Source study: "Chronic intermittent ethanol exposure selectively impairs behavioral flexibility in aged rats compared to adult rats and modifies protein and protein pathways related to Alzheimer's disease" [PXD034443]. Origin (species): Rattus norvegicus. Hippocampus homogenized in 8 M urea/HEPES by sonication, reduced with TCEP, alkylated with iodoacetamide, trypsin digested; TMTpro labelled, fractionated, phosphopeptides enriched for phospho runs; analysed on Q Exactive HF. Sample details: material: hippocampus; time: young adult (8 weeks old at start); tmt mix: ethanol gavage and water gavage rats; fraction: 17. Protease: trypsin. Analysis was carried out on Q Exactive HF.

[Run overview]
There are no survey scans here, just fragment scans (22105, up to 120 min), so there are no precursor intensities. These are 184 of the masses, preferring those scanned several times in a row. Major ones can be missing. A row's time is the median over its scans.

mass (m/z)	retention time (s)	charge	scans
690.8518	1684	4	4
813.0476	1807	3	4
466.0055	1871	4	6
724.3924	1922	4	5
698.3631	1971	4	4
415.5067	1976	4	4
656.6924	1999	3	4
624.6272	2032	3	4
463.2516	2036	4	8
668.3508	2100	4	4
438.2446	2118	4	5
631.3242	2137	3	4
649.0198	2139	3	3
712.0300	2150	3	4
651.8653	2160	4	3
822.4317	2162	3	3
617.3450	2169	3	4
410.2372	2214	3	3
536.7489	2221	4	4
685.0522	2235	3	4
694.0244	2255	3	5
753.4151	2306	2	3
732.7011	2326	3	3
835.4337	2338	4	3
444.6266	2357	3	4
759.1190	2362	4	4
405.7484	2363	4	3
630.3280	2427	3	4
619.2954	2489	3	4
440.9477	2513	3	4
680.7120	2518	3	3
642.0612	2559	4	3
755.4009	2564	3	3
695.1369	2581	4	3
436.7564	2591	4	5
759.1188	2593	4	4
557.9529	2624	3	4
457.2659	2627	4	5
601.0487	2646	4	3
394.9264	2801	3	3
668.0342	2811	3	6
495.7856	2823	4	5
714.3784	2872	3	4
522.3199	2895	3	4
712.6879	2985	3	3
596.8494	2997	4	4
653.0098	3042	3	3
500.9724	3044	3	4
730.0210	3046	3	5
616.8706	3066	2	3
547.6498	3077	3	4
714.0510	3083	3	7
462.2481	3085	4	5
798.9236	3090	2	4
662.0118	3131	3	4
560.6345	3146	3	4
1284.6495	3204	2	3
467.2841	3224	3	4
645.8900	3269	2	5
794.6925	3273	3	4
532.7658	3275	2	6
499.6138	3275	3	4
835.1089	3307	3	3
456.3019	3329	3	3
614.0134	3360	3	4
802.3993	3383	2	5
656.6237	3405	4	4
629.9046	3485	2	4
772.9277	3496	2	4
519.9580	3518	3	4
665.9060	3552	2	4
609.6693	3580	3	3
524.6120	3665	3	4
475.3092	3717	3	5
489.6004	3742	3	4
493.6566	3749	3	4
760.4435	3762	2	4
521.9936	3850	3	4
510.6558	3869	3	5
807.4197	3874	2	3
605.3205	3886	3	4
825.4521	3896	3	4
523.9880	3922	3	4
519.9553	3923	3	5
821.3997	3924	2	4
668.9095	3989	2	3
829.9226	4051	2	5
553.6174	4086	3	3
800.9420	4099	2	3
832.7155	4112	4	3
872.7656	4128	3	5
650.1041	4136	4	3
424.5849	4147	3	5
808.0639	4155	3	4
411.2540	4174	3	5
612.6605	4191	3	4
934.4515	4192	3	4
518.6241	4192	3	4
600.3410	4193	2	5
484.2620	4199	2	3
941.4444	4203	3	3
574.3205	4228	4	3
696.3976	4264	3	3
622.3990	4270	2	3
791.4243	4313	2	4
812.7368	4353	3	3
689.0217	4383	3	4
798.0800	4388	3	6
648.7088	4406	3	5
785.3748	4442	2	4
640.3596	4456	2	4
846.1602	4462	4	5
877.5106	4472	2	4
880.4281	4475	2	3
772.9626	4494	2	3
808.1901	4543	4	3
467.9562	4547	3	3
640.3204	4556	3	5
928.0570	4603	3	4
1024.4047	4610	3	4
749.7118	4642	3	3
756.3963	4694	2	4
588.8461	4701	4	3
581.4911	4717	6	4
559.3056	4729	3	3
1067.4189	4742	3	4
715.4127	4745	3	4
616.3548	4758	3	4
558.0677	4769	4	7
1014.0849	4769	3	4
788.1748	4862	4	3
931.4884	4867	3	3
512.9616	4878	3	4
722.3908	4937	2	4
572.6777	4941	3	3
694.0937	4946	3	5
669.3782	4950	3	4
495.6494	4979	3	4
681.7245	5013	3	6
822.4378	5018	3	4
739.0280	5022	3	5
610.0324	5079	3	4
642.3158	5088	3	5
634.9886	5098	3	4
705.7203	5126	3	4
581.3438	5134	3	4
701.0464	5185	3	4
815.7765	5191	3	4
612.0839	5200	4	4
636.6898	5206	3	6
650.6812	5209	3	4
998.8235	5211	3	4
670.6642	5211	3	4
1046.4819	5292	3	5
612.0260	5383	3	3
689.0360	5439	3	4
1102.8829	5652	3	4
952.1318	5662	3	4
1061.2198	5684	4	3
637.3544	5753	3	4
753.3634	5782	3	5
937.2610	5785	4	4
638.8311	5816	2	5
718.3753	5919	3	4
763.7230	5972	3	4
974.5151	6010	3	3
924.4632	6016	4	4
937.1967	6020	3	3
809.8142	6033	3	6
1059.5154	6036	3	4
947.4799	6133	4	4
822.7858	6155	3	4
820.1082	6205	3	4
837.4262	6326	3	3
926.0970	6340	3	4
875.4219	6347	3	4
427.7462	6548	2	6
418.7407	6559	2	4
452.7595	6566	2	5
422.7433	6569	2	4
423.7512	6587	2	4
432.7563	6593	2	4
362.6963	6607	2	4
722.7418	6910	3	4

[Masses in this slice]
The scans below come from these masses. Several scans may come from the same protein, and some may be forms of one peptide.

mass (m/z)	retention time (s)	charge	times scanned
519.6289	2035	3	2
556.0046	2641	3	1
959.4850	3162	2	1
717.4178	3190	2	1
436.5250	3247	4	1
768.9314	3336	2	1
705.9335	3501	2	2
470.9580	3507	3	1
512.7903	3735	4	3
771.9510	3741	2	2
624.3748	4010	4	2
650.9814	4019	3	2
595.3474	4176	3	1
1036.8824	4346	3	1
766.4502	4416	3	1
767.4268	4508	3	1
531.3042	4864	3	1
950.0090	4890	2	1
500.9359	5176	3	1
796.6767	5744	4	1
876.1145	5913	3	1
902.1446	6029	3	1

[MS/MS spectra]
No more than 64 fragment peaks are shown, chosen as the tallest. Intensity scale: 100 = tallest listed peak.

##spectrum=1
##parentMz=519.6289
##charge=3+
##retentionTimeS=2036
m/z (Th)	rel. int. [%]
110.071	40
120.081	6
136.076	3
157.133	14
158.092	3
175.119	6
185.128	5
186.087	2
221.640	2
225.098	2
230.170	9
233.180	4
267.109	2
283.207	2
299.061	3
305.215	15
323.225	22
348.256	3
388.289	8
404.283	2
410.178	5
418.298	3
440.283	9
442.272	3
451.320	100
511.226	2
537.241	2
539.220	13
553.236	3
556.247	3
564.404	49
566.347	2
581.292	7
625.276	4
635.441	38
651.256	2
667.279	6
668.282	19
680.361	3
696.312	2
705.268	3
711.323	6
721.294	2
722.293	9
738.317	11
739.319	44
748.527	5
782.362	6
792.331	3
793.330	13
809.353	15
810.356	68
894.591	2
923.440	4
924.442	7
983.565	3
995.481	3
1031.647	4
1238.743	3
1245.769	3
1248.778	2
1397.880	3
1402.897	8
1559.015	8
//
Top hit: unassigned

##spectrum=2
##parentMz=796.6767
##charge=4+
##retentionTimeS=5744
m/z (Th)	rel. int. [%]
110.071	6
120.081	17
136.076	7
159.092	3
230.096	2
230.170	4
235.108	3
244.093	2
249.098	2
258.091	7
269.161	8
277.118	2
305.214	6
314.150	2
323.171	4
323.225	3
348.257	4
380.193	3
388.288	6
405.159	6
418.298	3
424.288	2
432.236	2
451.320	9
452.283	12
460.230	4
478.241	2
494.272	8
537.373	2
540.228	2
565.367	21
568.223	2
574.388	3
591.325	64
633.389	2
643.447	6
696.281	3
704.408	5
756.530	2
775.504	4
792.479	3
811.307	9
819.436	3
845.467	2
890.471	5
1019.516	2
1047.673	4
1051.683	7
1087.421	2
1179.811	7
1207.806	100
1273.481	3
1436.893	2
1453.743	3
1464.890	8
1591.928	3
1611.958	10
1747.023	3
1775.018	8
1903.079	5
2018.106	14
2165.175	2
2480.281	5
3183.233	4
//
Top hit: (+304.21)-FIPLK(+304.21)PC(+57.02)FYQDFEADIPPQHL
Est. probability: 0.99
Also possible: nothing close
From: Secretory carrier-associated membrane protein 5 (Scamp5, Q9JKE3)
Identified fragments: 110.071 is immonium H, 120.081 is immonium F, 136.076 is immonium Y, 230.096 is internal PC(+57.02)-CO, 244.093 is internal QD, 258.091 is internal PC(+57.02), 269.161 is y_2, 277.118 is internal FE, 305.214 is whole tag, 323.171 is internal PPQ, 380.193 is y_3-NH3, 405.159 is internal PC(+57.02)F, 424.288 is a_1, 452.283 is b_1, 460.230 is internal PPQH, 494.272 is y_4, 537.373 is a_2, 565.367 is b_2, 568.223 is internal PC(+57.02)FY, 591.325 is y_5, 643.447 is internal PLK(+304.21), 696.281 is internal PC(+57.02)FYQ, 704.408 is y_6, 756.530 is internal IPLK(+304.21), 775.504 is b_4, 811.307 is internal PC(+57.02)FYQD, 819.436 is y_7, 890.471 is y_8, 1019.516 is y_9, 1179.811 is a_5, 1207.806 is b_5, 1436.893 is a_7, 1464.890 is b_7, 1611.958 is b_8, 1747.023 is a_9, 1775.018 is b_9, 1903.079 is b_10, 2018.106 is b_11, 2165.175 is b_12, 2480.281 is b_15

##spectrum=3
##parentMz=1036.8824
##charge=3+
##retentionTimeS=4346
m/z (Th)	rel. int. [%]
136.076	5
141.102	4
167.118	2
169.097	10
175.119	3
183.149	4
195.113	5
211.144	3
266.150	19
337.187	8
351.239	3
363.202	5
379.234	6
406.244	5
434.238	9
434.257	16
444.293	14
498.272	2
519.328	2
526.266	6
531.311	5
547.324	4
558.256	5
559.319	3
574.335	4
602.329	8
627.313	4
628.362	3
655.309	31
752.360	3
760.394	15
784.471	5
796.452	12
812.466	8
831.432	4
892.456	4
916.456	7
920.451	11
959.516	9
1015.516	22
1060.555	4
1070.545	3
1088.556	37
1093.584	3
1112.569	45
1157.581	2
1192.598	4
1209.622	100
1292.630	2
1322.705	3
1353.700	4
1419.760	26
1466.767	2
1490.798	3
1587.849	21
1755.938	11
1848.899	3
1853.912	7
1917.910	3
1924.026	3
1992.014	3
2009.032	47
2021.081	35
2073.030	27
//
Top hit: (+304.21)-EPPPAYEPPAPAPAPLPPPSAPSVQSSR
Est. probability: 0.99
Also possible: nothing close
From: Secretory carrier-associated membrane protein (Scamp3, A6J6C4)
Identified fragments: 136.076 is immonium Y, 141.102 is internal PA-CO, 167.118 is internal PP-CO, 169.097 is internal PA, 175.119 is y_1, 183.149 is internal PL-CO, 195.113 is internal PP, 211.144 is internal PL, 266.150 is internal PPA, 337.187 is internal PAPA, 363.202 is internal PPPA, 379.234 is internal PAPL, 434.238 is internal PPAPA, 434.257 is b_1, 526.266 is internal PPPAY, 531.311 is b_2, 547.324 is internal PAPAPL, 558.256 is internal PPAYE, 628.362 is b_3, 655.309 is internal PPPAYE, 760.394 is y_7, 796.452 is b_5, 831.432 is y_8, 959.516 is b_6, 1015.516 is y_10, 1070.545 is b_7-H2O, 1088.556 is b_7, 1112.569 is y_11, 1209.622 is y_12, 1322.705 is y_13, 1353.700 is b_10, 1419.760 is y_14, 1490.798 is y_15, 1587.849 is y_16, 1755.938 is y_18, 1924.026 is y_20, 2021.081 is y_21

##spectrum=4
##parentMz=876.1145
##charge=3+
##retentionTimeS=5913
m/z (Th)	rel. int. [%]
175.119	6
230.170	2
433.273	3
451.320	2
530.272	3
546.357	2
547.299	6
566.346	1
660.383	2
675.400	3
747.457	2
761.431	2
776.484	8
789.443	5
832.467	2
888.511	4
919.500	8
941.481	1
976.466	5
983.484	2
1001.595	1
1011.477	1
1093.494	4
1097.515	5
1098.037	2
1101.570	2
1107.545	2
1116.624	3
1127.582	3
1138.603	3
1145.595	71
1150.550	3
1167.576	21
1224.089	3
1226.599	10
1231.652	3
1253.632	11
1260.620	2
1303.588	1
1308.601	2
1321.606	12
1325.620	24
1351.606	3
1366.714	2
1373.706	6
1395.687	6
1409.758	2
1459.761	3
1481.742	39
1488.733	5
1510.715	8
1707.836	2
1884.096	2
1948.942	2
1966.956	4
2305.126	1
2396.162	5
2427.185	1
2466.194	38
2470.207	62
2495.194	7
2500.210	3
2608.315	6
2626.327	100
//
Top hit: (+304.21)-QLENVLDDLDPESATLPAGFR with a sodium ion in place of a proton (+21.982 Da) (unlocalised)
Est. probability: 0.90
Also possible: nothing close
From: Tropomodulin-2 (Tmod2, P70566)
Identified fragments: 175.119 is y_1, 433.273 is b_1, 530.272 is y_5-NH3, 546.357 is b_2, 547.299 is y_5, 660.383 is y_6, 675.400 is b_3, 761.431 is y_7, 789.443 is b_4, 832.467 is y_8, 888.511 is b_5, 919.500 is y_9, 976.466 is y_18^2, 1001.595 is b_6, 1116.624 is b_7, 1127.582 is y_11-H2O, 1145.595 is y_11, 1253.632 is b_8, 1260.620 is y_12, 1366.714 is b_9, 1373.706 is y_13, 1481.742 is b_10, 1510.715 is y_14, 1707.836 is b_12, 1948.942 is b_15-H2O, 1966.956 is b_15, 2626.327 is parent

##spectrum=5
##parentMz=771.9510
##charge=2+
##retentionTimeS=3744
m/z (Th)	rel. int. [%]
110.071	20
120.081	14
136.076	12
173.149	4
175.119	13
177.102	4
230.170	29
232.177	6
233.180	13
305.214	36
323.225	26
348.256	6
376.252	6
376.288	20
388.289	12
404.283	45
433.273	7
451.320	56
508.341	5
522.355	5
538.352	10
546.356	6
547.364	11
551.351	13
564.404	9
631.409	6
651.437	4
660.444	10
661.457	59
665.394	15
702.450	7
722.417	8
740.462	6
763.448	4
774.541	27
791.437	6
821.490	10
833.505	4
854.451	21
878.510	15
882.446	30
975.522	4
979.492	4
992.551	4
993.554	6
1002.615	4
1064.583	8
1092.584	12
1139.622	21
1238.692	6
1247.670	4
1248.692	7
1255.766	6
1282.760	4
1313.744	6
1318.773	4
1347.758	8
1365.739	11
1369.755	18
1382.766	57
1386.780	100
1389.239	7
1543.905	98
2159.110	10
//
Top hit: (+304.21)-VFNGC(+57.02)PLK(+304.21)
Est. probability: 0.99
Also possible: nothing close
From: Mitogen-activated protein kinase kinase kinase kinase 3 (Map4k3, Q924I2)
Identified fragments: 120.081 is immonium F, 305.214 is whole tag, 376.288 is a_1, 404.283 is b_1, 451.320 is y_1, 551.351 is b_2, 564.404 is y_2, 661.457 is y_3, 665.394 is b_3, 722.417 is b_4, 821.490 is y_4, 854.451 is a_5, 878.510 is y_5, 882.446 is b_5, 975.522 is y_6-NH3, 979.492 is b_6, 992.551 is y_6, 1064.583 is a_7, 1092.584 is b_7, 1139.622 is y_7

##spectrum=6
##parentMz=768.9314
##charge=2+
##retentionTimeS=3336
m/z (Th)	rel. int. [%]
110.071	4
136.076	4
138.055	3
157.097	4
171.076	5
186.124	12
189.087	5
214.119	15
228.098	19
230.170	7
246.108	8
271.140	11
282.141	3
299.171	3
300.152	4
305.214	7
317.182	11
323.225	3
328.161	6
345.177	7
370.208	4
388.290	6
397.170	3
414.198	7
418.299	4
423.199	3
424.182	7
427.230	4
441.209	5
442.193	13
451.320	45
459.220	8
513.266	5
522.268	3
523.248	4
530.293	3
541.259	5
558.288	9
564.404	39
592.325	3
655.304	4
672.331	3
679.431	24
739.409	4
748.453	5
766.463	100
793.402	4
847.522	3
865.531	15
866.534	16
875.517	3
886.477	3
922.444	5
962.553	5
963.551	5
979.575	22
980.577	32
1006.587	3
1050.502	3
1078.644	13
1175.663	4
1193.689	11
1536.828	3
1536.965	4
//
Top hit: STGVNVNVSDLK(+304.21)
Est. probability: 0.99
Also possible: nothing close
From: Lysophospholipase D GDPD1 (Gdpd1, Q0VGK4)
Identified fragments: 157.097 is internal GV, 171.076 is b_2-H2O, 186.124 is internal VN-CO, 189.087 is b_2, 214.119 is internal VN, 228.098 is b_3-H2O, 246.108 is b_3, 271.140 is internal GVN, 305.214 is whole tag, 317.182 is a_4, 328.161 is internal NVN, 345.177 is b_4, 370.208 is internal GVNV, 427.230 is internal VNVN, 441.209 is b_5-H2O, 442.193 is b_5-NH3, 451.320 is y_1, 459.220 is b_5, 530.293 is a_6, 541.259 is b_6-NH3, 558.288 is b_6, 564.404 is y_2, 655.304 is b_7-NH3, 672.331 is b_7, 679.431 is y_3, 748.453 is y_4-H2O, 766.463 is y_4, 847.522 is y_5-H2O, 865.531 is y_5, 866.534 is y_5+i, 962.553 is y_6-NH3, 963.551 is y_6-NH3+i, 979.575 is y_6, 1078.644 is y_7, 1175.663 is y_8-NH3

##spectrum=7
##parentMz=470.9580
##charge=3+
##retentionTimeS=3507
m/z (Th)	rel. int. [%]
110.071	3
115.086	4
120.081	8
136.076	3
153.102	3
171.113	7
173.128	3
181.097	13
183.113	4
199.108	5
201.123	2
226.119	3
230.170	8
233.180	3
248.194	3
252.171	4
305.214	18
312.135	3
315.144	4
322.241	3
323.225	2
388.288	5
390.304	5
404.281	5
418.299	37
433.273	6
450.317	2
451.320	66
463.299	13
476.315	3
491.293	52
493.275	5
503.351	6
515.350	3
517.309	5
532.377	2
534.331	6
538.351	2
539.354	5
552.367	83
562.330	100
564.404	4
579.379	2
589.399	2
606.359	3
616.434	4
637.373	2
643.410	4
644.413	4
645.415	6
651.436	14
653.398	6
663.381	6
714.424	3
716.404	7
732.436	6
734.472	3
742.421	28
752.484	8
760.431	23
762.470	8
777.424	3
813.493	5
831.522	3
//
Top hit: (+304.21)-WAPTVTK(+304.21)
Est. probability: 0.99
Also possible: nothing close
From: Phosphatidylinositol 4-kinase alpha (Pi4ka, O08662)
Identified fragments: 171.113 is internal PT-CO, 173.128 is internal TV-CO, 181.097 is internal PT-H2O, 183.113 is internal TV-H2O, 199.108 is internal PT, 201.123 is internal TV, 305.214 is whole tag, 451.320 is y_1, 463.299 is a_1, 491.293 is b_1, 534.331 is a_2, 552.367 is y_2, 562.330 is b_2, 651.436 is y_3, 732.436 is a_4, 734.472 is y_4-H2O, 742.421 is b_4-H2O, 752.484 is y_4, 760.431 is b_4, 831.522 is y_5-H2O

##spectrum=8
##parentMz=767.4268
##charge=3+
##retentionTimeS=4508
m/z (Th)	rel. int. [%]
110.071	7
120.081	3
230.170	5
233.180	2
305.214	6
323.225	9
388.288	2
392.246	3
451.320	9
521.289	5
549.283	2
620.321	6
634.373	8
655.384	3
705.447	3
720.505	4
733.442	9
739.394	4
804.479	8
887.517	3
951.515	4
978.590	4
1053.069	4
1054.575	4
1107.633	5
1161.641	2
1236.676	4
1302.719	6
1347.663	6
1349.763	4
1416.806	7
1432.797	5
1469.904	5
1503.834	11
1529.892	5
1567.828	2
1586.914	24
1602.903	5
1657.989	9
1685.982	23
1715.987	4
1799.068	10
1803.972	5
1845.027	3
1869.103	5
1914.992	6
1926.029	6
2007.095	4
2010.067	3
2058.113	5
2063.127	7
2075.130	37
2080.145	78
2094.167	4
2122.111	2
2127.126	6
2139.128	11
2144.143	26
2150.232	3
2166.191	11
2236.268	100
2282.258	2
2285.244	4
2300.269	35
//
Top hit: (+304.21)-SELVAM(+15.99)LEEEELRK(+304.21)
Est. probability: 0.90
Also possible: nothing close
From: ADP-ribosylation factor-like protein 1 (Arl1, P61212)
Identified fragments: 305.214 is whole tag, 392.246 is b_1, 451.320 is y_1, 521.289 is b_2, 634.373 is b_3, 705.447 is a_4, 720.505 is y_3, 733.442 is b_4, 804.479 is b_5, 887.517 is b_6-CH4SO, 951.515 is b_6, 978.590 is y_5, 1107.633 is y_6, 1236.676 is y_7, 1349.763 is y_8, 1432.797 is y_9-CH4SO, 1503.834 is y_10-CH4SO, 1567.828 is y_10, 1602.903 is y_11-CH4SO, 1715.987 is y_12-CH4SO, 1845.027 is y_13-CH4SO, 2300.269 is parent

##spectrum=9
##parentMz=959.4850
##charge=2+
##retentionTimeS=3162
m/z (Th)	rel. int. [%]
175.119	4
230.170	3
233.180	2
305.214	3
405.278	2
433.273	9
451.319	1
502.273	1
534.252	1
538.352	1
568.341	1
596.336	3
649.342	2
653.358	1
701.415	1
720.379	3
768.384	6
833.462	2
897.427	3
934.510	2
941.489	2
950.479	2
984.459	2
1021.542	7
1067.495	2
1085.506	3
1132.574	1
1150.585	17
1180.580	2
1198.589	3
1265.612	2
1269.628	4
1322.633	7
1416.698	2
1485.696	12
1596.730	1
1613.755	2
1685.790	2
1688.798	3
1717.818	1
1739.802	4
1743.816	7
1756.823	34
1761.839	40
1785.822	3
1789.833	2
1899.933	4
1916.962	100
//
Top hit: (+304.21)-QYGDESTLAFQQAR
Est. probability: 0.99
Also possible: nothing close
From: Phosphatidylinositol 4-kinase alpha (Pi4ka, O08662)
Identified fragments: 175.119 is y_1, 305.214 is whole tag, 405.278 is a_1, 433.273 is b_1, 502.273 is y_4, 568.341 is a_2, 596.336 is b_2, 649.342 is y_5, 653.358 is b_3, 720.379 is y_6, 768.384 is b_4, 833.462 is y_7, 897.427 is b_5, 934.510 is y_8, 950.479 is parent-H2O^2, 984.459 is b_6, 1021.542 is y_9, 1067.495 is b_7-H2O, 1085.506 is b_7, 1132.574 is y_10-H2O, 1150.585 is y_10, 1180.580 is b_8-H2O, 1198.589 is b_8, 1265.612 is y_11, 1269.628 is b_9, 1322.633 is y_12, 1416.698 is b_10, 1485.696 is y_13

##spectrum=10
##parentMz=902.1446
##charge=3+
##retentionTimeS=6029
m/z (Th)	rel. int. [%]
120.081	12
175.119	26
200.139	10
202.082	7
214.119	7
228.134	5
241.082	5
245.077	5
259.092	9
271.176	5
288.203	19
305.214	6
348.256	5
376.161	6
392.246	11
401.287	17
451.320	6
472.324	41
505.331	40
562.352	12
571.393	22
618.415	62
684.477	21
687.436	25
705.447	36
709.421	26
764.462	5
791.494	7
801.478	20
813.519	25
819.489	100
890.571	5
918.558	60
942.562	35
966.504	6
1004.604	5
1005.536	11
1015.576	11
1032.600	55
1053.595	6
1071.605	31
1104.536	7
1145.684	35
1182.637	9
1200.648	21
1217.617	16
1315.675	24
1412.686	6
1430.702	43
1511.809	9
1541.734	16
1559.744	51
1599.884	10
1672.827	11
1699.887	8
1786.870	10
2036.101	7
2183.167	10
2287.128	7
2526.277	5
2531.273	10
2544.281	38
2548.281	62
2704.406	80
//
Top hit: (+304.21)-SLLSNVNIEDDEEEELVAIIR
Est. probability: 0.99
Also possible: nothing close
From: Calmodulin-regulated spectrin-associated protein 1 (Camsap1, D3Z8E6)
Identified fragments: 175.119 is y_1, 200.139 is internal NI-CO, 202.082 is internal SN, 214.119 is internal NV, 228.134 is internal NI, 241.082 is internal EE-H2O, 245.077 is internal ED, 259.092 is internal EE, 271.176 is y_2-NH3, 288.203 is y_2, 305.214 is whole tag, 392.246 is b_1, 401.287 is y_3, 472.324 is y_4, 505.331 is b_2, 571.393 is y_5, 618.415 is b_3, 684.477 is y_6, 687.436 is b_4-H2O, 705.447 is b_4, 791.494 is a_5, 801.478 is b_5-H2O, 813.519 is y_7, 819.489 is b_5, 918.558 is b_6, 942.562 is y_8, 1004.604 is a_7, 1015.576 is b_7-NH3, 1032.600 is b_7, 1053.595 is y_9-H2O, 1071.605 is y_9, 1145.684 is b_8, 1182.637 is y_10-H2O, 1200.648 is y_10, 1315.675 is y_11, 1412.686 is y_12-H2O, 1430.702 is y_12, 1541.734 is y_13-H2O, 1559.744 is y_13, 1672.827 is y_14, 1786.870 is y_15, 2287.128 is b_18-NH3, 2704.406 is parent

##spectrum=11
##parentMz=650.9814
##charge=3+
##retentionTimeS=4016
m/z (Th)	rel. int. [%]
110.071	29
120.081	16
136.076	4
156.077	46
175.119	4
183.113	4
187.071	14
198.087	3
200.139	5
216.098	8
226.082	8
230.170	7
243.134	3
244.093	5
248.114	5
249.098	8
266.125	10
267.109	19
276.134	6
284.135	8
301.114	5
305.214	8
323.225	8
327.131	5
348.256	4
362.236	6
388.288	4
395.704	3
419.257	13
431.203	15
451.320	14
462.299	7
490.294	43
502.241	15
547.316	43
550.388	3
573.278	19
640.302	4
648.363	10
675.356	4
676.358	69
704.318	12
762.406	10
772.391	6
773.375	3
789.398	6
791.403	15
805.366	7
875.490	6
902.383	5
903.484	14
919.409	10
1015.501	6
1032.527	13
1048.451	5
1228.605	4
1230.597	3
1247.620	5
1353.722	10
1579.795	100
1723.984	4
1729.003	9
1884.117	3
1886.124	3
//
Top hit: (+304.21)-GGAGENLENTMAAFQH
Est. probability: 0.99
Also possible: nothing close
From: Lysophospholipase D GDPD1 (Gdpd1, Q0VGK4)
Identified fragments: 110.071 is immonium H, 120.081 is immonium F, 156.077 is y_1, 187.071 is internal GE, 198.087 is internal NT-H2O, 216.098 is internal NT, 226.082 is internal EN-H2O, 243.134 is internal LE, 244.093 is internal EN, 266.125 is y_2-H2O, 267.109 is y_2-NH3, 276.134 is internal FQ, 284.135 is y_2, 301.114 is internal GEN, 305.214 is whole tag, 362.236 is b_1, 419.257 is b_2, 431.203 is y_3, 462.299 is a_3, 490.294 is b_3, 502.241 is y_4, 547.316 is b_4, 573.278 is y_5, 648.363 is a_5, 676.358 is b_5, 704.318 is y_6, 772.391 is b_6-H2O, 773.375 is b_6-NH3, 805.366 is y_7, 875.490 is a_7, 902.383 is y_8-NH3, 903.484 is b_7, 919.409 is y_8, 1015.501 is b_8-NH3, 1032.527 is b_8, 1048.451 is y_9, 1230.597 is b_10-NH3, 1247.620 is b_10

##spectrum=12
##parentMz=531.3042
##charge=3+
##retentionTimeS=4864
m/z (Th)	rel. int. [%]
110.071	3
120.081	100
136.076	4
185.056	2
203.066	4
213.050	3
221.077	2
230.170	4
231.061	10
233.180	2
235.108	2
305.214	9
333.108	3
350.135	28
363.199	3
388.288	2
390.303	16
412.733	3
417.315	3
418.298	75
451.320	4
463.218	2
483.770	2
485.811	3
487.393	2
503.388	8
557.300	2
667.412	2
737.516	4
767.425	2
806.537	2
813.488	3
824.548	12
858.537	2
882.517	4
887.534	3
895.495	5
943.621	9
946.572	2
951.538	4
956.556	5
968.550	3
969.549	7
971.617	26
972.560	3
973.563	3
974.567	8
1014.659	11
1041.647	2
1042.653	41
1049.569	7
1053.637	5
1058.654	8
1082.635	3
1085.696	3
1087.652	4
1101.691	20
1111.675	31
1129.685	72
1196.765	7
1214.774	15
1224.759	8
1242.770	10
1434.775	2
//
Top hit: (+304.21)-K(+304.21)SFASLFS(-18.01)D
Est. probability: 0.55
Also possible: (+304.21)-K(+304.21)SFASLFSD(-18.01) 0.35
Same sequence; the site is what is uncertain.
From: Synapsin-1 (Syn1, P09951) (or a close relative)
Identified fragments (best match): 120.081 is immonium F, 185.056 is y_2-H2O, 203.066 is y_2, 235.108 is internal SF, 305.214 is whole tag, 350.135 is y_3, 463.218 is y_4, 737.516 is b_1, 806.537 is b_2-H2O, 824.548 is b_2, 943.621 is a_3, 971.617 is b_3, 1014.659 is a_4, 1042.653 is b_4, 1101.691 is a_5, 1111.675 is b_5-H2O, 1129.685 is b_5, 1214.774 is a_6, 1224.759 is b_6-H2O, 1242.770 is b_6

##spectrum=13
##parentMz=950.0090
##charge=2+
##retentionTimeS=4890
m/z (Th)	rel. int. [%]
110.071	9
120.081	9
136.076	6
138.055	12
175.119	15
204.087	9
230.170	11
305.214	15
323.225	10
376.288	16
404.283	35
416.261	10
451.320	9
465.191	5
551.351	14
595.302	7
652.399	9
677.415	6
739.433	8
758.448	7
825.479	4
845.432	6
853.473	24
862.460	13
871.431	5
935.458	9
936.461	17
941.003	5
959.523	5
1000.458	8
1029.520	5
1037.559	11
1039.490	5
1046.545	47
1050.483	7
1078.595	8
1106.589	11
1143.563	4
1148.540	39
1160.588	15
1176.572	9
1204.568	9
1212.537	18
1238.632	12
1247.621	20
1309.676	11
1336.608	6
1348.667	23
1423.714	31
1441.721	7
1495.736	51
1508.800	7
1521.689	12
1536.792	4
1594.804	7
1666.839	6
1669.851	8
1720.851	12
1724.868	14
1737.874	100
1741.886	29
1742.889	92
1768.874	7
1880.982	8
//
Top hit: (+304.21)-VFTSNPSPAVLC(+57.02)FR
Est. probability: 0.99
Also possible: nothing close
From: F-BAR domain only protein 2 (Fcho2, D3ZYR1)
Identified fragments: 120.081 is immonium F, 175.119 is y_1, 305.214 is whole tag, 376.288 is a_1, 404.283 is b_1, 465.191 is y_3-NH3, 551.351 is b_2, 595.302 is y_4, 652.399 is b_3, 739.433 is b_4, 825.479 is a_5, 845.432 is y_7-NH3, 853.473 is b_5, 862.460 is y_7, 941.003 is parent-H2O^2, 1029.520 is y_9-NH3, 1037.559 is b_7, 1046.545 is y_9, 1143.563 is y_10-NH3, 1160.588 is y_10, 1247.621 is y_11, 1348.667 is y_12, 1495.736 is y_13

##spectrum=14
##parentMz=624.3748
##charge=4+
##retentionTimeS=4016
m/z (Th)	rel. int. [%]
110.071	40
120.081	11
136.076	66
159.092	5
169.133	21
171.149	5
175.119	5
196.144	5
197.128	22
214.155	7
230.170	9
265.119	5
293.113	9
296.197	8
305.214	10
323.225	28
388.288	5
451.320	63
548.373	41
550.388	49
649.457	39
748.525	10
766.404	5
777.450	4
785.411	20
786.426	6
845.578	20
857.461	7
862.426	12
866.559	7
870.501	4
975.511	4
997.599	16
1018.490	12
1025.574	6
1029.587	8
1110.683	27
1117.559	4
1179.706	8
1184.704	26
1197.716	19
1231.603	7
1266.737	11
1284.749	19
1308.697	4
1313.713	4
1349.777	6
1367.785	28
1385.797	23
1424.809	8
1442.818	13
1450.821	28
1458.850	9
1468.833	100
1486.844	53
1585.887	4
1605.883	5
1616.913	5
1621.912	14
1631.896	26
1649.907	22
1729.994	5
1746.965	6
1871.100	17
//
Top hit: (+304.21)-K(+304.21)EMLSSTTYPVVVK(+304.21)
Est. probability: 0.99
Also possible: nothing close
From: Synapsin-1 (Syn1, P09951)
Identified fragments: 136.076 is immonium Y, 169.133 is internal PV-CO, 197.128 is internal PV, 265.119 is internal TY, 296.197 is internal PVV, 305.214 is whole tag, 451.320 is y_1, 550.388 is y_2, 649.457 is y_3, 748.525 is y_4, 845.578 is y_5, 866.559 is b_2, 997.599 is b_3, 1110.683 is b_4, 1179.706 is b_5-H2O, 1197.716 is b_5, 1266.737 is b_6-H2O, 1284.749 is b_6, 1367.785 is b_7-H2O, 1385.797 is b_7, 1458.850 is a_8, 1468.833 is b_8-H2O, 1486.844 is b_8, 1621.912 is a_9, 1631.896 is b_9-H2O, 1649.907 is b_9, 1746.965 is b_10

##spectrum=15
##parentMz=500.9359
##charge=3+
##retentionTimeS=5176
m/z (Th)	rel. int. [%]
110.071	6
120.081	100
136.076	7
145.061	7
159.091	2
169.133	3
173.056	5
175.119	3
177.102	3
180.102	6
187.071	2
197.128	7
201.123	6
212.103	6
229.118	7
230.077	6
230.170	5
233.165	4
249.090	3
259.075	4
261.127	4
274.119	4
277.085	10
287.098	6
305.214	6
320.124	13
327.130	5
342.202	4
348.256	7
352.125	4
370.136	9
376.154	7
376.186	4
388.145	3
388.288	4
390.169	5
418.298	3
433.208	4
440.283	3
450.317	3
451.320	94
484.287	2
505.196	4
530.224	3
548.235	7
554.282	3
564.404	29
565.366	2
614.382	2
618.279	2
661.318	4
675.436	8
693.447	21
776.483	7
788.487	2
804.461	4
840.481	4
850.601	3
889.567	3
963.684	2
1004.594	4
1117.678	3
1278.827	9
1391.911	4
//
Top hit: DGFIDLM(+15.99)ELK(+304.21)
Est. probability: 0.99
Also possible: nothing close
From: EF-hand domain-containing protein D2 (Efhd2, Q4FZY0)
Identified fragments: 120.081 is immonium F, 145.061 is a_2, 173.056 is b_2, 201.123 is internal ID-CO, 229.118 is internal ID, 249.090 is internal M(+15.99)E-CO, 259.075 is internal M(+15.99)E-H2O, 261.127 is internal LM(+15.99), 277.085 is internal M(+15.99)E, 305.214 is whole tag, 320.124 is b_3, 342.202 is internal IDL, 376.154 is internal DLM(+15.99), 376.186 is internal FID, 390.169 is internal LM(+15.99)E, 433.208 is b_4, 451.320 is y_1, 505.196 is internal DLM(+15.99)E, 530.224 is b_5-H2O, 548.235 is b_5, 564.404 is y_2, 661.318 is b_6, 675.436 is y_3-H2O, 693.447 is y_3, 776.483 is y_4-CH4SO, 840.481 is y_4, 889.567 is y_5-CH4SO, 1004.594 is y_6-CH4SO, 1117.678 is y_7-CH4SO

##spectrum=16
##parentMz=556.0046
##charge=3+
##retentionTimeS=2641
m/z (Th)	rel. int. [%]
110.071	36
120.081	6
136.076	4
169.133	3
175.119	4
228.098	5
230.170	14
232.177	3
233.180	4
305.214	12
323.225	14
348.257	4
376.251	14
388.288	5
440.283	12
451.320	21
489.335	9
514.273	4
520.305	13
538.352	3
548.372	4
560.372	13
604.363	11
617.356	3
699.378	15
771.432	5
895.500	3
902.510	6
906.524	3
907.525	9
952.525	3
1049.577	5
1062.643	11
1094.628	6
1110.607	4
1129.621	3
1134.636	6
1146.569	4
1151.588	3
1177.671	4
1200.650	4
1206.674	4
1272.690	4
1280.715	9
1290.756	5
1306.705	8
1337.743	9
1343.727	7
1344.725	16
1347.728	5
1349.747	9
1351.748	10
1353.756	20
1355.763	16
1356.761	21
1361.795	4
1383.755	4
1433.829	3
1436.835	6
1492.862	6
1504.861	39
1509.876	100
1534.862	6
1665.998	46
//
Top hit: (+304.21)-ALRDMNLPK(+304.21)
Est. probability: 0.65
Also possible: (+304.21)-ALWEARSPK(+304.21) 0.05
Another sequence also explains some of the peaks.
From: Dynein, axonemal, heavy chain 10 (Dnah10, A0A8I6A269), if the peptide is right
Identified fragments (best match): 305.214 is whole tag, 323.225 is b_3^2, 348.257 is a_1, 376.251 is b_1, 451.320 is y_1, 489.335 is b_2, 548.372 is y_2, 1177.671 is y_7, 1290.756 is y_8, 1665.998 is parent

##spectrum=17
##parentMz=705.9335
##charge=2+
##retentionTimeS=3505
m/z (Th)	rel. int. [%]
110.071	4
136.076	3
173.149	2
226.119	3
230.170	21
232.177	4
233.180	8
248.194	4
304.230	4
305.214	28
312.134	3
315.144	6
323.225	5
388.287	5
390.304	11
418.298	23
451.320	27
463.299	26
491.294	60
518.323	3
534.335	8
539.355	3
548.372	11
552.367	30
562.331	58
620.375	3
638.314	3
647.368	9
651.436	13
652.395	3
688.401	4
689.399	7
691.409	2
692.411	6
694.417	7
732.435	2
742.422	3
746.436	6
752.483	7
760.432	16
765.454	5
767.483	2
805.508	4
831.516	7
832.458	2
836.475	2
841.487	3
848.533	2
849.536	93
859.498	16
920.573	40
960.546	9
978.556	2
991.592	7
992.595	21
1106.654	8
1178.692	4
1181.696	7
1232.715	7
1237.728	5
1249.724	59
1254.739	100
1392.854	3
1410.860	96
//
Same neutral mass as scan 7, at another charge and at about the same time. Recurring here: that scan's b_1, b_2, b_4, y_1, y_2, y_3 and y_4.
Top hit: (+304.21)-WAPTVTK(+304.21)
Est. probability: 0.99
Also possible: nothing close
From: Phosphatidylinositol 4-kinase alpha (Pi4ka, O08662)
Identified fragments: 305.214 is whole tag, 451.320 is y_1, 463.299 is a_1, 491.294 is b_1, 534.335 is a_2, 552.367 is y_2, 562.331 is b_2, 651.436 is y_3, 732.435 is a_4, 742.422 is b_4-H2O, 752.483 is y_4, 760.432 is b_4, 841.487 is b_5-H2O, 849.536 is y_5, 859.498 is b_5, 920.573 is y_6, 960.546 is b_6, 1410.860 is parent

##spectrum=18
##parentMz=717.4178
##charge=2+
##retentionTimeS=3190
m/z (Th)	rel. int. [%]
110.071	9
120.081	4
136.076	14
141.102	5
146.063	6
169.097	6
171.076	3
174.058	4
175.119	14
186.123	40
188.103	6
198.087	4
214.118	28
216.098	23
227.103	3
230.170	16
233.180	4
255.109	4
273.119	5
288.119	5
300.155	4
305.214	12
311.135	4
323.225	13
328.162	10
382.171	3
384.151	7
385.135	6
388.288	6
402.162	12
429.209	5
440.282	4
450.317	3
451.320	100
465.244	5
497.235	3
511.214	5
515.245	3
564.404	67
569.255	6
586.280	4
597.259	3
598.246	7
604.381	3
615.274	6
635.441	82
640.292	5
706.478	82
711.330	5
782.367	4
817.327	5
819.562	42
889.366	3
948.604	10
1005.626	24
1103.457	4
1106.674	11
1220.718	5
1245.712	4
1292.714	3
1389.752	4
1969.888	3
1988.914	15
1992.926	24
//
Top hit: NVNTGELAAIK(+304.21)
Est. probability: 0.99
Also possible: nothing close
From: Mitogen-activated protein kinase kinase kinase kinase 3 (Map4k3, Q924I2)
Identified fragments: 186.123 is a_2, 188.103 is internal NT-CO, 198.087 is internal NT-H2O, 214.118 is b_2, 216.098 is internal NT, 255.109 is internal NTG-H2O, 273.119 is internal NTG, 288.119 is internal TGE, 300.155 is internal GEL, 305.214 is whole tag, 311.135 is b_3-NH3, 328.162 is b_3, 402.162 is internal NTGE, 429.209 is b_4, 451.320 is y_1, 564.404 is y_2, 597.259 is b_6-H2O, 598.246 is b_6-NH3, 615.274 is b_6, 635.441 is y_3, 706.478 is y_4, 711.330 is b_7-NH3, 782.367 is b_8-NH3, 819.562 is y_5, 948.604 is y_6, 1005.626 is y_7, 1106.674 is y_8, 1220.718 is y_9

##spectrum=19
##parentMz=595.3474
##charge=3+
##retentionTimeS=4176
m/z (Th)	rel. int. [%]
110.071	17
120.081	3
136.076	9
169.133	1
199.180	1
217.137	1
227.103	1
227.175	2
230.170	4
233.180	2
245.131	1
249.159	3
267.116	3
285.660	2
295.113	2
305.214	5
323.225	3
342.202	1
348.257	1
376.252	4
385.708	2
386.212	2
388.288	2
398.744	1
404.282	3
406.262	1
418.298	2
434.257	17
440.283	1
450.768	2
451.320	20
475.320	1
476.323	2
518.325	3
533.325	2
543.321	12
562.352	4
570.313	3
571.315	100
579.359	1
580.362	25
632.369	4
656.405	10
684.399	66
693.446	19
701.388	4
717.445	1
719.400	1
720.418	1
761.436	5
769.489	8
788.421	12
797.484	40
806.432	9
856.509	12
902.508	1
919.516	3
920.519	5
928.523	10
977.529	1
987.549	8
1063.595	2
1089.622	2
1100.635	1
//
Top hit: (+304.21)-EHLLMYLEK(+304.21)
Est. probability: 0.99
Also possible: nothing close
From: Tropomodulin-2 (Tmod2, P70566)
Identified fragments: 110.071 is immonium H, 136.076 is immonium Y, 199.180 is internal LL-CO, 217.137 is internal LM-CO, 227.175 is internal LL, 245.131 is internal LM, 267.116 is internal MY-CO, 295.113 is internal MY, 305.214 is whole tag, 406.262 is a_1, 434.257 is b_1, 451.320 is y_1, 543.321 is a_2, 562.352 is y_2-H2O, 571.315 is b_2, 580.362 is y_2, 656.405 is a_3, 684.399 is b_3, 693.446 is y_3, 769.489 is a_4, 797.484 is b_4, 856.509 is y_4, 928.523 is b_5, 987.549 is y_5, 1100.635 is y_6

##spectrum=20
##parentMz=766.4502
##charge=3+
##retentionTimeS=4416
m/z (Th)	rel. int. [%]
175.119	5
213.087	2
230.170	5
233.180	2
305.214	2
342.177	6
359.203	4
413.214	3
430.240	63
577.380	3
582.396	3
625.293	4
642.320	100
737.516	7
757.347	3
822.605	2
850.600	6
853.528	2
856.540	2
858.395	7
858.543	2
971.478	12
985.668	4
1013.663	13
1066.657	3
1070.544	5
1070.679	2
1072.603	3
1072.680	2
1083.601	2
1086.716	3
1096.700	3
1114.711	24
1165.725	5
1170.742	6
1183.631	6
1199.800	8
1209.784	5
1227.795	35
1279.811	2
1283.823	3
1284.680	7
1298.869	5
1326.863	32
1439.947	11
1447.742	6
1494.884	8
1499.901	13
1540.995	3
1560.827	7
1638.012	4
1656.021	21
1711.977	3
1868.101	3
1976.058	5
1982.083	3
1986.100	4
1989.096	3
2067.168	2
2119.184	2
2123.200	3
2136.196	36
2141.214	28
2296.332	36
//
Top hit: (+304.21)-K(+304.21)LYTLVLTDPDAPSR
Est. probability: 0.99
Also possible: nothing close
From: Phosphatidylethanolamine-binding protein 1 (Pebp1, P31044)
Identified fragments: 175.119 is y_1, 213.087 is internal DP, 305.214 is whole tag, 342.177 is y_3-NH3, 359.203 is y_3, 413.214 is y_4-NH3, 430.240 is y_4, 625.293 is y_6-NH3, 642.320 is y_6, 737.516 is b_1, 757.347 is y_7, 822.605 is a_2, 850.600 is b_2, 858.395 is y_8, 971.478 is y_9, 985.668 is a_3, 1013.663 is b_3, 1070.544 is y_10, 1086.716 is a_4, 1096.700 is b_4-H2O, 1114.711 is b_4, 1183.631 is y_11, 1199.800 is a_5, 1209.784 is b_5-H2O, 1227.795 is b_5, 1284.680 is y_12, 1298.869 is a_6, 1326.863 is b_6, 1439.947 is b_7, 1447.742 is y_13, 1540.995 is b_8, 1560.827 is y_14, 1638.012 is b_9-H2O, 1656.021 is b_9, 1868.101 is b_11

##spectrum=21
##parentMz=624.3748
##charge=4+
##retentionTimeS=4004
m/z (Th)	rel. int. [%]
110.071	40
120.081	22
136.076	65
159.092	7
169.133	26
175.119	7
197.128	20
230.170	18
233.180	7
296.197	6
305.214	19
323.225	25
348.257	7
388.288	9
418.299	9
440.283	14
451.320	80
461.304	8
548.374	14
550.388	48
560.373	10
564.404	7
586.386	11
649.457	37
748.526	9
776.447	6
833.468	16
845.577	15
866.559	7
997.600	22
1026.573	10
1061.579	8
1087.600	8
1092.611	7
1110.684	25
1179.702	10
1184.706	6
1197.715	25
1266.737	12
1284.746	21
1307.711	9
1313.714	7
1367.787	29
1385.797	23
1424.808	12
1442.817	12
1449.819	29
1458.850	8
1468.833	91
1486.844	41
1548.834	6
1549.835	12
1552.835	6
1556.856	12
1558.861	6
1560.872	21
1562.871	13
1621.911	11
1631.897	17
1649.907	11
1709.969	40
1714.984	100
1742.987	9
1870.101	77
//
Same precursor as scan 14 and at about the same time. Recurring here: that scan's b_7, b_8, b_9, y_1, y_2, y_3, y_4 and y_5.
Top hit: (+304.21)-K(+304.21)EMLSSTTYPVVVK(+304.21)
Est. probability: 0.99
Also possible: nothing close
From: Synapsin-1 (Syn1, P09951)
Identified fragments: 136.076 is immonium Y, 169.133 is internal PV-CO, 197.128 is internal PV, 296.197 is internal PVV, 305.214 is whole tag, 451.320 is y_1, 550.388 is y_2, 649.457 is y_3, 748.526 is y_4, 845.577 is y_5, 866.559 is b_2, 997.600 is b_3, 1110.684 is b_4, 1179.702 is b_5-H2O, 1197.715 is b_5, 1266.737 is b_6-H2O, 1284.746 is b_6, 1367.787 is b_7-H2O, 1385.797 is b_7, 1458.850 is a_8, 1468.833 is b_8-H2O, 1486.844 is b_8, 1621.911 is a_9, 1631.897 is b_9-H2O, 1649.907 is b_9

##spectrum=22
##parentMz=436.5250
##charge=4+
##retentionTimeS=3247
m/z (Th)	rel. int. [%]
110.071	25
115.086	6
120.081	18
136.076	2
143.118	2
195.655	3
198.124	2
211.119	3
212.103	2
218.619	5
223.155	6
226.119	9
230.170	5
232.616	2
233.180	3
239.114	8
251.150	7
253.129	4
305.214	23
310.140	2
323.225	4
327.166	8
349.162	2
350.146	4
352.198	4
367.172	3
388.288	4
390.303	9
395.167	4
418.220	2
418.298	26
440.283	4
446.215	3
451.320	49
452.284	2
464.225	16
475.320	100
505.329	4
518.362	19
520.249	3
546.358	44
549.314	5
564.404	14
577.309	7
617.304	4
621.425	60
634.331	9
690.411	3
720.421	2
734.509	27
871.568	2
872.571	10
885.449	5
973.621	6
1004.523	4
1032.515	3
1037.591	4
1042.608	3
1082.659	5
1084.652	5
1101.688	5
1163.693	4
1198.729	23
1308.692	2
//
Top hit: (+304.21)-LGAPQTHLGLK(+304.21)
Est. probability: 0.99
Also possible: nothing close
From: EF-hand domain-containing protein D2 (Efhd2, Q4FZY0)
Identified fragments: 110.071 is immonium H, 198.124 is internal PQ-CO, 211.119 is internal TH-CO, 223.155 is internal HL-CO, 226.119 is internal PQ, 239.114 is internal TH, 251.150 is internal HL, 305.214 is whole tag, 327.166 is internal PQT, 349.162 is internal QTH-H2O, 352.198 is internal THL, 367.172 is internal QTH, 390.303 is a_1, 418.298 is b_1, 451.320 is y_1, 464.225 is internal PQTH, 475.320 is b_2, 518.362 is a_3, 546.358 is b_3, 564.404 is y_2, 577.309 is internal PQTHL, 621.425 is y_3, 634.331 is internal PQTHLG, 734.509 is y_4, 871.568 is y_5, 1082.659 is y_7-H2O

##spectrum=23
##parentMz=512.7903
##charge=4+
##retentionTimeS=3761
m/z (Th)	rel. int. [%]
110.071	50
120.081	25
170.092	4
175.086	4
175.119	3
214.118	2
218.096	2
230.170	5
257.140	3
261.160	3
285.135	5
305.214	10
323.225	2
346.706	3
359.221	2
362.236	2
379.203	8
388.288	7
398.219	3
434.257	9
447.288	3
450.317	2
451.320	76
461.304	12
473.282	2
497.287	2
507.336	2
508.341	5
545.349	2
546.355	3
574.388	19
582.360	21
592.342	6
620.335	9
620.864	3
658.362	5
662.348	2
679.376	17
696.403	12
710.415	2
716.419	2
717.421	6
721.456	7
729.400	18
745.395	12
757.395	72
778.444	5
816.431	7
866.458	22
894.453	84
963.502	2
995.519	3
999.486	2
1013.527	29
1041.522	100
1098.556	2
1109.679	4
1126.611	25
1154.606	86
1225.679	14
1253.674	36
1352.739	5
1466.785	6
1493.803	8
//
Top hit: (+304.21)-EWHHFLVVNMK(+304.21)
Est. probability: 0.99
Also possible: nothing close
From: Phosphatidylethanolamine-binding protein 1 (Pebp1, P31044)
Identified fragments: 110.071 is immonium H, 120.081 is immonium F, 214.118 is internal VN, 257.140 is internal HF-CO, 261.160 is internal FL, 285.135 is internal HF, 305.214 is whole tag, 379.203 is b_3^2, 398.219 is internal HFL, 434.257 is b_1, 451.320 is y_1, 497.287 is internal HFLV, 582.360 is y_2, 592.342 is a_2, 620.335 is b_2, 679.376 is y_3-NH3, 696.403 is y_3, 729.400 is a_3, 757.395 is b_3, 778.444 is y_4-NH3, 866.458 is a_4, 894.453 is b_4, 1013.527 is a_5, 1041.522 is b_5, 1126.611 is a_6, 1154.606 is b_6, 1225.679 is a_7, 1253.674 is b_7, 1352.739 is b_8, 1466.785 is b_9

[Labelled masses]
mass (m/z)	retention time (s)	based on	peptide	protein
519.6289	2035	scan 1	unassigned	-
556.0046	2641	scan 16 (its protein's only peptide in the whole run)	(+304.21)-ALRDMNLPK(+304.21) (uncertain)	Dnah10, if the peptide is right (rests on one peptide)
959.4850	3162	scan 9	(+304.21)-QYGDESTLAFQQAR	Pi4ka
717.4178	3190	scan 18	NVNTGELAAIK(+304.21)	Map4k3
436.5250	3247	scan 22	(+304.21)-LGAPQTHLGLK(+304.21)	Efhd2
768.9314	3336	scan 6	STGVNVNVSDLK(+304.21)	Gdpd1
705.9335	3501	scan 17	(+304.21)-WAPTVTK(+304.21)	Pi4ka
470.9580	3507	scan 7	(+304.21)-WAPTVTK(+304.21)	Pi4ka
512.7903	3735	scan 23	(+304.21)-EWHHFLVVNMK(+304.21)	Pebp1
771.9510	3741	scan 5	(+304.21)-VFNGC(+57.02)PLK(+304.21)	Map4k3
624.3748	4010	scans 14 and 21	(+304.21)-K(+304.21)EMLSSTTYPVVVK(+304.21)	Syn1
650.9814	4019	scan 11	(+304.21)-GGAGENLENTMAAFQH	Gdpd1
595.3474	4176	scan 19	(+304.21)-EHLLMYLEK(+304.21)	Tmod2
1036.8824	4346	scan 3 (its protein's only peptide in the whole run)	(+304.21)-EPPPAYEPPAPAPAPLPPPSAPSVQSSR	Scamp3 (rests on one peptide)
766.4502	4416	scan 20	(+304.21)-K(+304.21)LYTLVLTDPDAPSR	Pebp1
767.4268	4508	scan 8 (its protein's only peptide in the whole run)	(+304.21)-SELVAM(+15.99)LEEEELRK(+304.21)	Arl1 (rests on one peptide)
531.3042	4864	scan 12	(+304.21)-K(+304.21)SFASLFS(-18.01)D (site uncertain)	Syn1 (or a close relative)
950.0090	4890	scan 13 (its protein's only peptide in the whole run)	(+304.21)-VFTSNPSPAVLC(+57.02)FR	Fcho2 (rests on one peptide)
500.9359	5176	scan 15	DGFIDLM(+15.99)ELK(+304.21)	Efhd2
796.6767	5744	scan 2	(+304.21)-FIPLK(+304.21)PC(+57.02)FYQDFEADIPPQHL	Scamp5
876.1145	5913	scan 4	(+304.21)-QLENVLDDLDPESATLPAGFR + a sodium ion in place of a proton (+21.982 Da) (site open)	Tmod2
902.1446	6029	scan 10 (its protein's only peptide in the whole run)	(+304.21)-SLLSNVNIEDDEEEELVAIIR	Camsap1 (rests on one peptide)

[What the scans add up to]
- Scans 4 and 19: 2 peptides of Tropomodulin-2 (Tmod2, P70566). These scans cover residues 31-51 and 67-75 of its 351 residues.
- Scans 5 and 18: 2 peptides of Mitogen-activated protein kinase kinase kinase kinase 3 (Map4k3, Q924I2). These scans cover residues 35-45 and 530-537 of its 873 residues.
- Scans 6 and 11: 2 peptides of Lysophospholipase D GDPD1 (Gdpd1, Q0VGK4). These scans cover residues 47-62 and 94-105 of its 314 residues.
- Scans 7, 9 and 17: 2 peptides of Phosphatidylinositol 4-kinase alpha (Pi4ka, O08662). These scans cover residues 1065-1071 and 1917-1930 of its 2096 residues.
- Scans 12, 14 and 21: 2 peptides of Synapsin-1 (Syn1, P09951). These scans cover residues 256-269 and 696-704 of its 704 residues. 1 of the peptides could also come from a close relative.
- Scans 15 and 22: 2 peptides of EF-hand domain-containing protein D2 (Efhd2, Q4FZY0). These scans cover residues 108-117 and 123-133 of its 239 residues.
- Scans 20 and 23: 2 peptides of Phosphatidylethanolamine-binding protein 1 (Pebp1, P31044). These scans cover residues 62-76 and 83-93 of its 187 residues.